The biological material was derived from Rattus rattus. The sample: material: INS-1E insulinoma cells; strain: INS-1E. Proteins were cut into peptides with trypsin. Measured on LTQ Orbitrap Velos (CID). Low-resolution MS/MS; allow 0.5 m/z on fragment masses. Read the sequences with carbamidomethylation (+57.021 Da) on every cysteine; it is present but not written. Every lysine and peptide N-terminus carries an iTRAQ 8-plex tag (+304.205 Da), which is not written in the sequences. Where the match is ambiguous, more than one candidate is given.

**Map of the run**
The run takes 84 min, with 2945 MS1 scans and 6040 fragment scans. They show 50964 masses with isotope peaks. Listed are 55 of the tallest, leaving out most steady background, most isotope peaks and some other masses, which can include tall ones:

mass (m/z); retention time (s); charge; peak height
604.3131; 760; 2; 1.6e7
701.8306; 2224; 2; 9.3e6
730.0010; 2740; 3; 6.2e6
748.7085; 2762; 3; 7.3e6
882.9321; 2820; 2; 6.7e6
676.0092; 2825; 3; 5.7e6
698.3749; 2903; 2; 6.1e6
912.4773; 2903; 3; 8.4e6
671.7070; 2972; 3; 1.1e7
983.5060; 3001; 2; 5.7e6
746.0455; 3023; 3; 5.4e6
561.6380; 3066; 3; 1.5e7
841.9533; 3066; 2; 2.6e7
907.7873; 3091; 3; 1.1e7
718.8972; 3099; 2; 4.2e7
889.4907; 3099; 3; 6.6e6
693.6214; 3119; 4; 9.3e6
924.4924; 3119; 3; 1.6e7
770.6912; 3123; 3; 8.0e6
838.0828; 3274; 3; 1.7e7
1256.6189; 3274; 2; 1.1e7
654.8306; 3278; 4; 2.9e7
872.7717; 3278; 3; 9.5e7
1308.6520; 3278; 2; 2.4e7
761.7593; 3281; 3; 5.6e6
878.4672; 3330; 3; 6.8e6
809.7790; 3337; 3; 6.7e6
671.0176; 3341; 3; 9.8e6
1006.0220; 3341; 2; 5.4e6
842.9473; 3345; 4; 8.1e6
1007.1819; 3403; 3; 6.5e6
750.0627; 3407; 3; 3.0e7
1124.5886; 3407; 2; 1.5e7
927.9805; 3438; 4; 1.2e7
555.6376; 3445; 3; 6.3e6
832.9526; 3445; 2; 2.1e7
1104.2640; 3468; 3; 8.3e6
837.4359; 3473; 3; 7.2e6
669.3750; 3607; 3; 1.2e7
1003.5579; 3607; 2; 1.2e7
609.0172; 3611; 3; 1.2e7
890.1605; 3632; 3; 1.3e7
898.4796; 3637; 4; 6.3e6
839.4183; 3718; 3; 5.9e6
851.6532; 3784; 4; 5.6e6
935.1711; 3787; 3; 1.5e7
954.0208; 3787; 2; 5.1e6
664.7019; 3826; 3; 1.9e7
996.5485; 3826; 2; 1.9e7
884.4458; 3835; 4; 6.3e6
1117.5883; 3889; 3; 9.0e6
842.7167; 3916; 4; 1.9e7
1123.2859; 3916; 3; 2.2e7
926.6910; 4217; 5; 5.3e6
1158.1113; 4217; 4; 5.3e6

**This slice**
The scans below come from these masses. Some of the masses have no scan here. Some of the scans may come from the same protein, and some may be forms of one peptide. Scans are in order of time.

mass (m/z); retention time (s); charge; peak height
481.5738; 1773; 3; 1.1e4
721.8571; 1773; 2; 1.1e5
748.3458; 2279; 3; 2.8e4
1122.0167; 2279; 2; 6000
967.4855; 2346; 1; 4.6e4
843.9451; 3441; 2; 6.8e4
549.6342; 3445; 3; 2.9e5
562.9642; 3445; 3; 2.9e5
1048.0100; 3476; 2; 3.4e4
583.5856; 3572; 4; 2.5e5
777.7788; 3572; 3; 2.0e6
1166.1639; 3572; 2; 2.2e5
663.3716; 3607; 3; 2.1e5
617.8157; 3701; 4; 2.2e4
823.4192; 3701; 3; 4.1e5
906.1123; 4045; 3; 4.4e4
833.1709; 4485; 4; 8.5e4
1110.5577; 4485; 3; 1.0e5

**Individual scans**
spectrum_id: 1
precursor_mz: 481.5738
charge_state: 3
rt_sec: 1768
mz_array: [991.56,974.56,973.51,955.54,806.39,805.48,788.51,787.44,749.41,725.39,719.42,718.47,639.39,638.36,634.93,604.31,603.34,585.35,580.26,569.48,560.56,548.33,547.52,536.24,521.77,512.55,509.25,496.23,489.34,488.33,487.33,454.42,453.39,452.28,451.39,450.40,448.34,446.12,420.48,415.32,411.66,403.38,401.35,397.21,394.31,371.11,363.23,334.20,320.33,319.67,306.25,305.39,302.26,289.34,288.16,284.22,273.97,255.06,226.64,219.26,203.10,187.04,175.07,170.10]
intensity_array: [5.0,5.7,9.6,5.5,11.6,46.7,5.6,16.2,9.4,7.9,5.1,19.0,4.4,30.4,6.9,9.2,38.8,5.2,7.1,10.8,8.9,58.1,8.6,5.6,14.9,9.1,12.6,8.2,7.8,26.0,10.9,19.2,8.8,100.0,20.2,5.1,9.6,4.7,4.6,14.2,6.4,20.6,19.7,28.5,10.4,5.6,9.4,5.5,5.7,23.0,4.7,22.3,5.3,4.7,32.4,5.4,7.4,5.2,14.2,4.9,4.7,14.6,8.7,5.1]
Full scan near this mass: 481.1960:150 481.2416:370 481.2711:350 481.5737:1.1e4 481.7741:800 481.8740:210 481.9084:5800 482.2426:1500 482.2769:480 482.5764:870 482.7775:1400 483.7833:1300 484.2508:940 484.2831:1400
Explained peaks:
  452.28 b1+
  805.48 y7+
  603.34 y5+
  288.16 y2+
  638.36 b3+
  488.33 y4+
  403.38 y7++
  401.35 y3+
  718.47 y6+
  787.44 y7-H2O+
  521.77 b7++
  509.25 b2+
  806.39 y7+ M+1
  487.33 y9-H2O++
  569.48 b8-H2O++
  394.31 y7-H2O++
  973.51 y9-H2O+
  363.23 b4++
  604.31 y5+ M+1
  453.39 b1+ M+1
  175.07 y1+
  496.23 y9++
  725.39 b4+
  489.34 y4+ M+1
  634.93 b9++
  974.56 y9-H2O+ M+1
  788.51 y7-H2O+ M+1
  955.54 b6+
  302.26 y5++
  585.35 y5-H2O+
  719.42 y6+ M+1
  991.56 y9+
  639.39 b3+ M+1
What it could be:
1. M(+15.99)GESDDSILR 99%
Source protein: Small ribosomal subunit protein eS21 (Rps21, P05765, Rattus norvegicus)

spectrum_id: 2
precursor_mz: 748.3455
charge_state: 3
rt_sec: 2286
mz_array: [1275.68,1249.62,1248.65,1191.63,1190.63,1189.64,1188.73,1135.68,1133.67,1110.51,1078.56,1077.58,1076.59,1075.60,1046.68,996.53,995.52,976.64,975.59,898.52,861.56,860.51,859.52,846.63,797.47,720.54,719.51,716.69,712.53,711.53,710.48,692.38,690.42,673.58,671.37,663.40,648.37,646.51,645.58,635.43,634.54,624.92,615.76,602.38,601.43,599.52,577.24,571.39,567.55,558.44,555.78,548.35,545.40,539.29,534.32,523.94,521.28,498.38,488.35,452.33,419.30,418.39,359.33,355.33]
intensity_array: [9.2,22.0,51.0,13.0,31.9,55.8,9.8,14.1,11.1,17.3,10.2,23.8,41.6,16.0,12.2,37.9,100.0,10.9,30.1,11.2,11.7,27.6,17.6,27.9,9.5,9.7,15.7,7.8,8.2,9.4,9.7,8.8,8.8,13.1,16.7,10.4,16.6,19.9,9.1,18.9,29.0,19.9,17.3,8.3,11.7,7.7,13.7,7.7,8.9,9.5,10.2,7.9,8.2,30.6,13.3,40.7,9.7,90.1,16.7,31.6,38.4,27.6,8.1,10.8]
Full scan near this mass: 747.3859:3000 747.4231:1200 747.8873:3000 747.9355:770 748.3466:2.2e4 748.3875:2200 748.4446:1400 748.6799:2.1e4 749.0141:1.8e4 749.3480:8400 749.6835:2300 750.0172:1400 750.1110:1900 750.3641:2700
Explained peaks:
  995.52 y8+
  498.38 y8++
  1248.65 b9+
  523.94 b7++
  419.30 y3+
  996.53 y8+ M+1
  452.33 b1+
  539.29 b2+
  975.59 b6+
  846.63 b5+ or b13-H2O++
  1249.62 b9+ M+1
  624.92 b9++
  1110.51 y9+
  648.37 y5+
  534.32 y4+
  673.58 b10++
  1046.68 b7+
  898.52 y7+
  1133.67 b8+
  976.64 b6+ M+1
  555.78 y9++
  558.44 b8-H2O++
  567.55 b8++
  599.52 y10++
What it could be:
1. M(+15.99)SPPLEASDPYSNDPM(+15.99)R 99%
Source protein: Sulfite oxidase, mitochondrial (Suox, Q07116, Rattus norvegicus)

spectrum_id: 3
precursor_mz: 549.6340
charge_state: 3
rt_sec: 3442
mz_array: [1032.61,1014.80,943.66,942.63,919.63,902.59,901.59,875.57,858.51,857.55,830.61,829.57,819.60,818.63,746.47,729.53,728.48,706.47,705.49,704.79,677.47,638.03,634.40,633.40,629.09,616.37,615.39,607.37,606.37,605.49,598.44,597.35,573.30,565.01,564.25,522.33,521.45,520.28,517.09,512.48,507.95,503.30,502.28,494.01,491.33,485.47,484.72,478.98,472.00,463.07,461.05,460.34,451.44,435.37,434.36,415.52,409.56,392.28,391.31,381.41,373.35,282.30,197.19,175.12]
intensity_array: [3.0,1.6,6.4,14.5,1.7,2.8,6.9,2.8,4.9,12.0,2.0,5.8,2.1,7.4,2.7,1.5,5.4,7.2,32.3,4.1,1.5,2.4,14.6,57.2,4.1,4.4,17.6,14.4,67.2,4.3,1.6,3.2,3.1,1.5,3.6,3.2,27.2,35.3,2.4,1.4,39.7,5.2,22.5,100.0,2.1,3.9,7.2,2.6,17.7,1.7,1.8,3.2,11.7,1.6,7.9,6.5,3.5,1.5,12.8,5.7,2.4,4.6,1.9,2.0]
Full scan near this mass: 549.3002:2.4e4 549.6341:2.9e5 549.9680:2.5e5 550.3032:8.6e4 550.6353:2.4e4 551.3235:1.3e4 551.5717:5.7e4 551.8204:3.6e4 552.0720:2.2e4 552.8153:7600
Explained peaks:
  606.37 b3+
  633.40 y5+
  507.95 b7++
  520.28 y4+
  705.49 b4+
  502.28 y4-H2O+
  472.00 y8++
  615.39 y5-H2O+
  634.40 y5+ M+1
  942.63 y8+
  391.31 y3+
  451.44 b6++
  434.36 b1+
  818.63 b5+
  706.47 b4+ M+1
  901.59 b6+
  415.52 y7++
  943.66 y8+ M+1
  829.57 y7+
  629.09 b9++
  902.59 b6+ M+1
  746.47 y6+
  491.33 b2+
  819.60 b5+ M+1
  830.61 y7+ M+1
  175.12 y1+
  435.37 b1+ M+1
  392.28 y3+ M+1
What it could be:
1. EGDVLT(-18.01)LLESER 75%
Source protein: Small ribosomal subunit protein eS28 (Rps28, P62859, Rattus norvegicus), if the peptide is right

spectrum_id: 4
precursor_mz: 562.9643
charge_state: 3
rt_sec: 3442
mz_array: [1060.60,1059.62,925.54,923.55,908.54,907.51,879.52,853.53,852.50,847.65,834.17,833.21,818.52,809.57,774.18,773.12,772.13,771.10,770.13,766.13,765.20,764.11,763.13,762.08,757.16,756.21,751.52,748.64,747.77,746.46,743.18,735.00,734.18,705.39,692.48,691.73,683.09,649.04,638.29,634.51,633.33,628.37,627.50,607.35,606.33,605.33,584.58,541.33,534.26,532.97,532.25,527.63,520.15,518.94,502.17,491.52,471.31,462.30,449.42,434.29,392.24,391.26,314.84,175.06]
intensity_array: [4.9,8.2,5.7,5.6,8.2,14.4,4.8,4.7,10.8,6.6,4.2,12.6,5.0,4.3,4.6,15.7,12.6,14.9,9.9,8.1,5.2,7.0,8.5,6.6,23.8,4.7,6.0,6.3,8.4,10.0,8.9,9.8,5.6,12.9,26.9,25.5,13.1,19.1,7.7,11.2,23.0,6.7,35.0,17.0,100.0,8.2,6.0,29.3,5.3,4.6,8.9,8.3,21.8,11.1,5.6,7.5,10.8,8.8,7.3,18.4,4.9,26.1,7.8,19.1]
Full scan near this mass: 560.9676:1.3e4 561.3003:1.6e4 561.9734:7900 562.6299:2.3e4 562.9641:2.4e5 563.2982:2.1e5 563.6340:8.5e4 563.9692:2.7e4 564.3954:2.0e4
Explained peaks:
  627.50 y11++
  692.48 b10++
  391.26 y3+
  757.16 b11++
  633.33 y5+
  520.15 y4+
  175.06 y1+
  649.04 b9++
  434.29 b1+
  634.51 y5+ M+1
  518.94 b7-H2O++
  471.31 b6++
  746.46 y6+
  462.30 b6-H2O++
  1059.62 y9+
  584.58 b8++
  502.17 y4-H2O+
  923.55 b6-H2O+
  392.24 y3+ M+1
  1060.60 y9+ M+1
What it could be:
1. EGDVLTLLESER and a sodium ion in place of a proton (+21.982 Da), position not fixed by the fragments 90%
Source protein: Small ribosomal subunit protein eS28 (Rps28, P62859, Rattus norvegicus)

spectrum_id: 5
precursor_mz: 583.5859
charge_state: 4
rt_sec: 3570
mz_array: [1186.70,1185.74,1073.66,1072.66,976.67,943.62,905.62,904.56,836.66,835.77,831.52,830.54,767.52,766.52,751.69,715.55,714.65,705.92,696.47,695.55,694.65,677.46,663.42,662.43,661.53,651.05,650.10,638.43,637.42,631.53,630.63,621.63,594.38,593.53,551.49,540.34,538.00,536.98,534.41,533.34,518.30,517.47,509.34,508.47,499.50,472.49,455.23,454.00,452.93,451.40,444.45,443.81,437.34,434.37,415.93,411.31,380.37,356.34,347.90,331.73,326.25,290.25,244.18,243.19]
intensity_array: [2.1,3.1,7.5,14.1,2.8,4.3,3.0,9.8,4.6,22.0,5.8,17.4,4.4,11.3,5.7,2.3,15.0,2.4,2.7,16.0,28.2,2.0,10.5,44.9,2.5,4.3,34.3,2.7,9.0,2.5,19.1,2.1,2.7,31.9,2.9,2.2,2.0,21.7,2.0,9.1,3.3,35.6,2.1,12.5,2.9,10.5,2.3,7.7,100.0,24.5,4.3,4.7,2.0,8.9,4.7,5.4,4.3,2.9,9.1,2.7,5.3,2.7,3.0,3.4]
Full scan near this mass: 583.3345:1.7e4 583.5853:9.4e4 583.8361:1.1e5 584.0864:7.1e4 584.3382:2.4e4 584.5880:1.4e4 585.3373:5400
Explained peaks:
  452.93 y5++
  662.43 b3+
  517.47 y6++
  650.10 b9++
  593.53 b8++
  694.65 y3+ or y9++
  451.40 y1+
  835.77 y12++
  536.98 b7++
  630.63 y8++
  830.54 b5+
  714.65 b10++
  1072.66 b7+
  472.49 b6++
  663.42 b3+ M+1
  904.56 y5+
  347.90 y3++
  533.34 b2+
  434.37 b1+
  1073.66 b7+ M+1
  831.52 b5+ M+1
  751.69 y10++
  943.62 b6+
  1185.74 b8+
  905.62 y5+ M+1
  290.25 y2++
  1186.70 b8+ M+1
  534.41 b2+ M+1
  677.46 y3-NH3+
What it could be:
1. EVEPALELLEPIDQK 99%
Source protein: Rab GDP dissociation inhibitor alpha (Gdi1, P50398, Rattus norvegicus)

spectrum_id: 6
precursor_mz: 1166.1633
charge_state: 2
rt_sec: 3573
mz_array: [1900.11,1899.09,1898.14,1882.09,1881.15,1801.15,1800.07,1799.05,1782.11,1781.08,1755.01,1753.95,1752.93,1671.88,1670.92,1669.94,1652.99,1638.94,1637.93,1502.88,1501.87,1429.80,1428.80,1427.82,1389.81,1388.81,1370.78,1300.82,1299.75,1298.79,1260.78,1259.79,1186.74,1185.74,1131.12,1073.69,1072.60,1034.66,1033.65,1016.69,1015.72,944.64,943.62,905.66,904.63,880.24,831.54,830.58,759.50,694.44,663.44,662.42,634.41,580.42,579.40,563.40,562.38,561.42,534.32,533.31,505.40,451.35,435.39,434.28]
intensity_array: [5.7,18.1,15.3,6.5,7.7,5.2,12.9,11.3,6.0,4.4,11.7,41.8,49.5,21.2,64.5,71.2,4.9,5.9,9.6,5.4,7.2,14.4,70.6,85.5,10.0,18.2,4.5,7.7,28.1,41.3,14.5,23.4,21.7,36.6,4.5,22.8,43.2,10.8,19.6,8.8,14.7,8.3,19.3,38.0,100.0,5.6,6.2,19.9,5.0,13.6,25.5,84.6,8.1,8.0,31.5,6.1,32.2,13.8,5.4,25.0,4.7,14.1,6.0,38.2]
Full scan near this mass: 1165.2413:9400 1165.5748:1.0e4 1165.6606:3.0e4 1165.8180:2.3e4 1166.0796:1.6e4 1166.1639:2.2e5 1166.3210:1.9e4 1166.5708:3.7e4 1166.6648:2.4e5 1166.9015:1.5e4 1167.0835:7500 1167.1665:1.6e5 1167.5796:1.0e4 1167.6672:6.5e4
The same neutral mass as scan 5, in a different charge state and at about the same time. Recurring here: that scan's b2+, b3+, b5+, b6+, b7+, b8+, y1+ and y5+.
Explained peaks:
  904.63 y5+
  1427.82 b10+
  662.42 b3+
  1669.94 y12+
  1428.80 b10+ M+1
  1670.92 y12+ M+1
  1752.93 b13+
  1072.60 b7+
  1753.95 b13+ M+1
  1298.79 b9+
  434.28 b1+
  905.66 y5+ M+1
  1185.74 b8+
  562.38 y2-NH3+
  579.40 y2+
  1299.75 b9+ M+1
  663.44 b3+ M+1
  533.31 b2+
  1259.79 y8+
  1073.69 b7+ M+1
  1186.74 b8+ M+1
  830.58 b5+
  1033.65 y6+
  943.62 b6+
  1388.81 y9+
  1899.09 y14+ M+1
  1898.14 y14+
  1260.78 y8+ M+1
  451.35 y1+
  561.42 y2-H2O+
  694.44 y3+
  1800.07 y13+ M+1
  1799.05 y13+
  1034.66 y6+ M+1
  1389.81 y9+ M+1
  1637.93 b12+
  944.64 b6+ M+1
  634.41 a3+
  580.42 y2+ M+1
  1501.87 y10+
  831.54 b5+ M+1
  563.40 y2-NH3+ M+1
  1782.11 y13-NH3+
  435.39 b1+ M+1
  1638.94 b12+ M+1
  534.32 b2+ M+1
  1502.88 y10+ M+1
  759.50 b4+
  1652.99 y12-NH3+
  505.40 a2+
  1370.78 y9-H2O+
  1781.08 y13-H2O+
What it could be:
1. EVEPALELLEPIDQK 99%
Source protein: Rab GDP dissociation inhibitor alpha (Gdi1, P50398, Rattus norvegicus)

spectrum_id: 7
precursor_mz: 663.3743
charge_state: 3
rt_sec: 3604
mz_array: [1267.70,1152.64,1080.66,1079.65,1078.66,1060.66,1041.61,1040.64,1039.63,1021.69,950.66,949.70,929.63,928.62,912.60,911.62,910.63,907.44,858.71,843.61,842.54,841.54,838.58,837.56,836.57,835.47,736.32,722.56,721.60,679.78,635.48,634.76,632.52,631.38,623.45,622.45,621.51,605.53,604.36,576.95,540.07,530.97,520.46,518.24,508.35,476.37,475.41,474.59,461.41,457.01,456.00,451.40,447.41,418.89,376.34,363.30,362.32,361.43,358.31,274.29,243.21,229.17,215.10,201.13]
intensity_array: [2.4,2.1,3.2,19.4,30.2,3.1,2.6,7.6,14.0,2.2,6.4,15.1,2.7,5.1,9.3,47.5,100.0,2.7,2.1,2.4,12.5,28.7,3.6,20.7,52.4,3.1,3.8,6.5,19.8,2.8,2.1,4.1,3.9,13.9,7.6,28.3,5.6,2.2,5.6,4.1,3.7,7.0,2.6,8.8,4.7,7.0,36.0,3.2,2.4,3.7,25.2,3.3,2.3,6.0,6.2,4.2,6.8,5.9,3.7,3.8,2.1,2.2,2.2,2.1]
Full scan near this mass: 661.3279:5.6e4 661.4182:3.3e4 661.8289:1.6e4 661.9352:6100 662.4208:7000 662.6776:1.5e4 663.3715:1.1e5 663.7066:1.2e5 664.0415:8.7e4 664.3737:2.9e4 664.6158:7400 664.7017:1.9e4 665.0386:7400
Explained peaks:
  910.63 y8+
  836.57 b5+
  911.62 y8+ M+1
  475.41 b2+
  1078.66 b7+
  622.45 b3+
  456.00 y8++
  837.56 b5+ M+1
  721.60 b4+
  1079.65 b7+ M+1
  949.70 b6+
  1039.63 y9+
  631.38 y5+
  518.24 y4+
  1040.64 y9+ M+1
  623.45 b3+ M+1
  476.37 b2+ M+1
  722.56 b4+ M+1
  950.66 b6+ M+1
  376.34 b1+
  576.95 y10++
  632.52 y5+ M+1
  274.29 y2+
  540.07 b7++
  1060.66 b7-H2O+
  520.46 y9++
  1267.70 y11+
  1152.64 y10+
What it could be:
1. AVFVDLEPT(-18.01)VIDEVR 85%
Source protein: Tubulin alpha-1A chain (Tuba1a, P68370, Rattus norvegicus) (or a close relative)

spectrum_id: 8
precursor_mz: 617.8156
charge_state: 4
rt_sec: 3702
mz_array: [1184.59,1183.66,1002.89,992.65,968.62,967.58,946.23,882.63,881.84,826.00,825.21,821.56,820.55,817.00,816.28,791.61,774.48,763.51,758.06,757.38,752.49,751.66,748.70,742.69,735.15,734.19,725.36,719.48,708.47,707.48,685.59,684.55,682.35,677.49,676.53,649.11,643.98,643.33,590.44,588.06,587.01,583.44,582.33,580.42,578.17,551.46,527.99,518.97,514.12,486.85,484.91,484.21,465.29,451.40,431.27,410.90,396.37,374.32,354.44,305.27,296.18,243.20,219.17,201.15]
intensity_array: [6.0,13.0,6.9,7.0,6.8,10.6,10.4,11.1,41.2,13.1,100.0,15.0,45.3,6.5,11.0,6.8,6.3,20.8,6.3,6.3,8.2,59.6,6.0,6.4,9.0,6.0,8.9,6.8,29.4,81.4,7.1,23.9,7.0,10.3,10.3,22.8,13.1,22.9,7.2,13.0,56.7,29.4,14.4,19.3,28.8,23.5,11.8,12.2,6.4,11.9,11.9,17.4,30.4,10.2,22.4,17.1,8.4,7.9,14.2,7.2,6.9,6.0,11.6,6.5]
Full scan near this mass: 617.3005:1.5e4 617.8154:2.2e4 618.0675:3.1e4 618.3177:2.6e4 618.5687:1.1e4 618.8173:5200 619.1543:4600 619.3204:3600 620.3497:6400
Explained peaks:
  825.21 y11++
  707.48 b3+
  751.66 y10++
  587.01 y7++
  820.55 b4+
  881.84 y12++
  465.29 b1+
  583.44 b7-H2O++
  708.47 b3+ M+1
  684.55 b9++
  551.46 y6++
  643.33 y8++
  649.11 b8++
  410.90 b4++
  821.56 b4+ M+1
  1183.66 b7+
  486.85 y5++
  527.99 b6++
  967.58 b5+
  946.23 y13++
  296.18 y2+
  968.62 b5+ M+1
  1184.59 b7+ M+1
What it could be:
1. CLELFSELAEDKENY 99%
Source protein: Heat shock protein HSP 90-beta (Hsp90ab1, P34058, Rattus norvegicus)

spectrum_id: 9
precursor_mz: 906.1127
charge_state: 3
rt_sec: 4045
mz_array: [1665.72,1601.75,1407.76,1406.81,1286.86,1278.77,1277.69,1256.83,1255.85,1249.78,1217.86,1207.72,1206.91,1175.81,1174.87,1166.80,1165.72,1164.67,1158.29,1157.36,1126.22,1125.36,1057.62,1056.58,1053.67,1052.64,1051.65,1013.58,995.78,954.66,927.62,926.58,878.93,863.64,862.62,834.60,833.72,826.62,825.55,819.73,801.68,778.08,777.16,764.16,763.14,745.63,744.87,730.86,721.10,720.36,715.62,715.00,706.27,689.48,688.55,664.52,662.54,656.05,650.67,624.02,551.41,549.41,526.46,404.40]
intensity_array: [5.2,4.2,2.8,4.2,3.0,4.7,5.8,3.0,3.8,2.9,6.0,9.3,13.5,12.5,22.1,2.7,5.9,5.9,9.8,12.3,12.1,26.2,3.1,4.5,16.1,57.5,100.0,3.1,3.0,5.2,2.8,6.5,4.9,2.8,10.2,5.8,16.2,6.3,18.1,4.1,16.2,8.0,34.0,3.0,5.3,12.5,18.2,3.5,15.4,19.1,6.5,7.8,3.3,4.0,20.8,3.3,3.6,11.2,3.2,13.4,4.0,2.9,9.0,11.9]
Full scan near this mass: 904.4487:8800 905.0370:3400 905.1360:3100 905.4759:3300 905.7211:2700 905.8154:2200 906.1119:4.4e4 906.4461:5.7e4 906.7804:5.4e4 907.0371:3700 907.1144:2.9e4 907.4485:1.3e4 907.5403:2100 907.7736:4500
Explained peaks:
  1051.65 y8+
  1052.64 y8+ M+1
  777.16 b10++
  720.36 b9++
  825.55 y6+
  833.72 b11++
  1157.36 y18++
  404.40 b1+
  656.05 b8++
  526.46 y8++
  926.58 b5+
  826.62 y6+ M+1
  1164.67 y9+
  1277.69 y10+
  954.66 y7+
  1665.72 b11+
  1278.77 y10+ M+1
  1406.81 y11+
  551.41 b2+
  662.54 y5+
  664.52 b3+
  1013.58 b6+
  549.41 y4+
  927.62 b5+ M+1
  1407.76 y11+ M+1
What it could be:
1. VFIM(+15.99)DSCDELIPEYLNFIR and a sodium ion in place of a proton (+21.982 Da), position not fixed by the fragments 90%
Source protein: Heat shock protein HSP 90-beta (Hsp90ab1, P34058, Rattus norvegicus)

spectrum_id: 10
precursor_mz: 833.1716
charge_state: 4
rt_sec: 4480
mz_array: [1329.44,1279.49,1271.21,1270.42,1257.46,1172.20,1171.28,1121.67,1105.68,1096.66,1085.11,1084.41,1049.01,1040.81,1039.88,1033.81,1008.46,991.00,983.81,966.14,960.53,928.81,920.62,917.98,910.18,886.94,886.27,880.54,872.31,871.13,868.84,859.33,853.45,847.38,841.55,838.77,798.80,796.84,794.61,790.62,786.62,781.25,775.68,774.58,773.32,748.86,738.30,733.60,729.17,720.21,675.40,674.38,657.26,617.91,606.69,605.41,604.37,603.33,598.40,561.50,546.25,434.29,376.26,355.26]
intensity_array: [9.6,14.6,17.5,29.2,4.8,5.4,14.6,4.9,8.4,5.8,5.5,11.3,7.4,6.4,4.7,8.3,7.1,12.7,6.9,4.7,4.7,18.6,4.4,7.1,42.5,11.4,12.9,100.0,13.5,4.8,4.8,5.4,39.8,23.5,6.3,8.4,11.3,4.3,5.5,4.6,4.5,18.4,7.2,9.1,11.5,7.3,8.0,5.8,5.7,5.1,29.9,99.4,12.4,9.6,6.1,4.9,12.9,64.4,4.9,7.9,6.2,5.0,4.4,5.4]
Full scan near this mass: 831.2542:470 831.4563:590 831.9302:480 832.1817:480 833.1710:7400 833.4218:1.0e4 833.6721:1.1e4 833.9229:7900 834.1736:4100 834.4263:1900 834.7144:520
Explained peaks:
  674.38 y7+
  603.33 y6+
  675.40 y7+ M+1
  1270.42 b20-H2O++
  928.81 b14++
  1279.49 b20++
  1171.28 b18++
  604.37 y6+ M+1
  657.26 y7-NH3+
  773.32 y8+
  1084.41 b17-H2O++
  617.91 b9++
  1008.46 b7+
  546.25 y5+
  794.61 y15++
  1121.67 b8+
  376.26 b1+
What it could be:
1. AGPSDM(+15.99)ELLFDVFLETVRDTVAGNAEGR 90%
Source protein: Multifunctional protein CAD (Cad, A0A8I5ZMM2, Rattus norvegicus)

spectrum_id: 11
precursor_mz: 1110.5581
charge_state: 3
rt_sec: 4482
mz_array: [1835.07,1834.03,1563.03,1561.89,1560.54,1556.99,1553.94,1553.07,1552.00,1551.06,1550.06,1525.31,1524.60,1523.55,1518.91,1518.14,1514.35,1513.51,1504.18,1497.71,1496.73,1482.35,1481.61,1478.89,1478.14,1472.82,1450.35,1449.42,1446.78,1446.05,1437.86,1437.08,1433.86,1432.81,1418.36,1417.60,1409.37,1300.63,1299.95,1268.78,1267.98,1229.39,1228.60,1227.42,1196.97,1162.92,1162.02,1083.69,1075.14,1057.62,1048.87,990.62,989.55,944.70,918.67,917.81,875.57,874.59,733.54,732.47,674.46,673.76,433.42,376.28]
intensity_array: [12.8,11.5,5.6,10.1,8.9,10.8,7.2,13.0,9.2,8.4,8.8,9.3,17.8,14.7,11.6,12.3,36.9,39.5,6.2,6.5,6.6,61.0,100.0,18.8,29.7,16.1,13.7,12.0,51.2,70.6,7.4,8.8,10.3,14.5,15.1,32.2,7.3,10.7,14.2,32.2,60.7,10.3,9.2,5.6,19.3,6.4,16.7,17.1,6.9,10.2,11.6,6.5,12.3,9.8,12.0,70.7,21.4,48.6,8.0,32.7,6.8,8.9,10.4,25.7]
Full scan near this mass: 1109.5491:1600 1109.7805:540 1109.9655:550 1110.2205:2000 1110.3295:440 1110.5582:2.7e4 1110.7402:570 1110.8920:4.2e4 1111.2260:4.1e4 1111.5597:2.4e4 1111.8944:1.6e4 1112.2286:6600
Explained peaks:
  917.81 y17++
  874.59 y9+
  732.47 b5+
  1478.14 y27++
  376.28 b1+
  875.57 y9+ M+1
  1162.02 y21++ or b18-H2O++
  1299.95 y23++
  1835.07 y17+ M+1
  989.55 y10+
  1449.42 y26++
  1048.87 y19++
  1834.03 y17+
  433.42 b2+
  1228.60 b19++
  673.76 y13++
  1550.06 b26++
  733.54 b5+ M+1
  674.46 y7+
  1496.73 b11+
  1497.71 b11+ M+1
What it could be:
1. AGPSDM(+15.99)ELLFDVFLETVRDTVAGNAEGR 90%
Source protein: Multifunctional protein CAD (Cad, A0A8I5ZMM2, Rattus norvegicus)

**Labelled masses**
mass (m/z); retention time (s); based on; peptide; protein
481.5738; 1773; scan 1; M(+15.99)GESDDSILR; Rps21
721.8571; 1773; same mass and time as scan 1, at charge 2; M(+15.99)GESDDSILR; Rps21
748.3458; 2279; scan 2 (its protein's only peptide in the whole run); M(+15.99)SPPLEASDPYSNDPM(+15.99)R; Suox (rests on one peptide)
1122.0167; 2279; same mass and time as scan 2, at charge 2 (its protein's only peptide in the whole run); M(+15.99)SPPLEASDPYSNDPM(+15.99)R; Suox (rests on one peptide)
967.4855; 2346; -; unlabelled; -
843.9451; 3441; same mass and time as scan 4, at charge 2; EGDVLTLLESER with a sodium ion in place of a proton (+21.982 Da); the site is not settled; Rps28
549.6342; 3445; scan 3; EGDVLT(-18.01)LLESER (uncertain); Rps28, if the peptide is right
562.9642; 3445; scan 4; EGDVLTLLESER with a sodium ion in place of a proton (+21.982 Da); the site is not settled; Rps28
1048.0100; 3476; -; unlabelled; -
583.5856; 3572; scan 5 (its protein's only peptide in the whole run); EVEPALELLEPIDQK; Gdi1 (rests on one peptide)
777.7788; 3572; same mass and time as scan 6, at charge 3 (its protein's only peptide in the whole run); EVEPALELLEPIDQK; Gdi1 (rests on one peptide)
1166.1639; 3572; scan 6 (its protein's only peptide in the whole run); EVEPALELLEPIDQK; Gdi1 (rests on one peptide)
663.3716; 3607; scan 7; AVFVDLEPT(-18.01)VIDEVR; Tuba1a (or a close relative)
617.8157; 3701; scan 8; CLELFSELAEDKENY; Hsp90ab1
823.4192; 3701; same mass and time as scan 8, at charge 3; CLELFSELAEDKENY; Hsp90ab1
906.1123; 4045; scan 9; VFIM(+15.99)DSCDELIPEYLNFIR with a sodium ion in place of a proton (+21.982 Da) (unlocalised); Hsp90ab1
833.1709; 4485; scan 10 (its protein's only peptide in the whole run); AGPSDM(+15.99)ELLFDVFLETVRDTVAGNAEGR; Cad (rests on one peptide)
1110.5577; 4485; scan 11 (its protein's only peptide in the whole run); AGPSDM(+15.99)ELLFDVFLETVRDTVAGNAEGR; Cad (rests on one peptide)

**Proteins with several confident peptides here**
- Scans 8 and 9: 2 peptides of Heat shock protein HSP 90-beta (Hsp90ab1, P34058, Rattus norvegicus). These scans cover residues 360-378 and 412-426 of its 724 residues.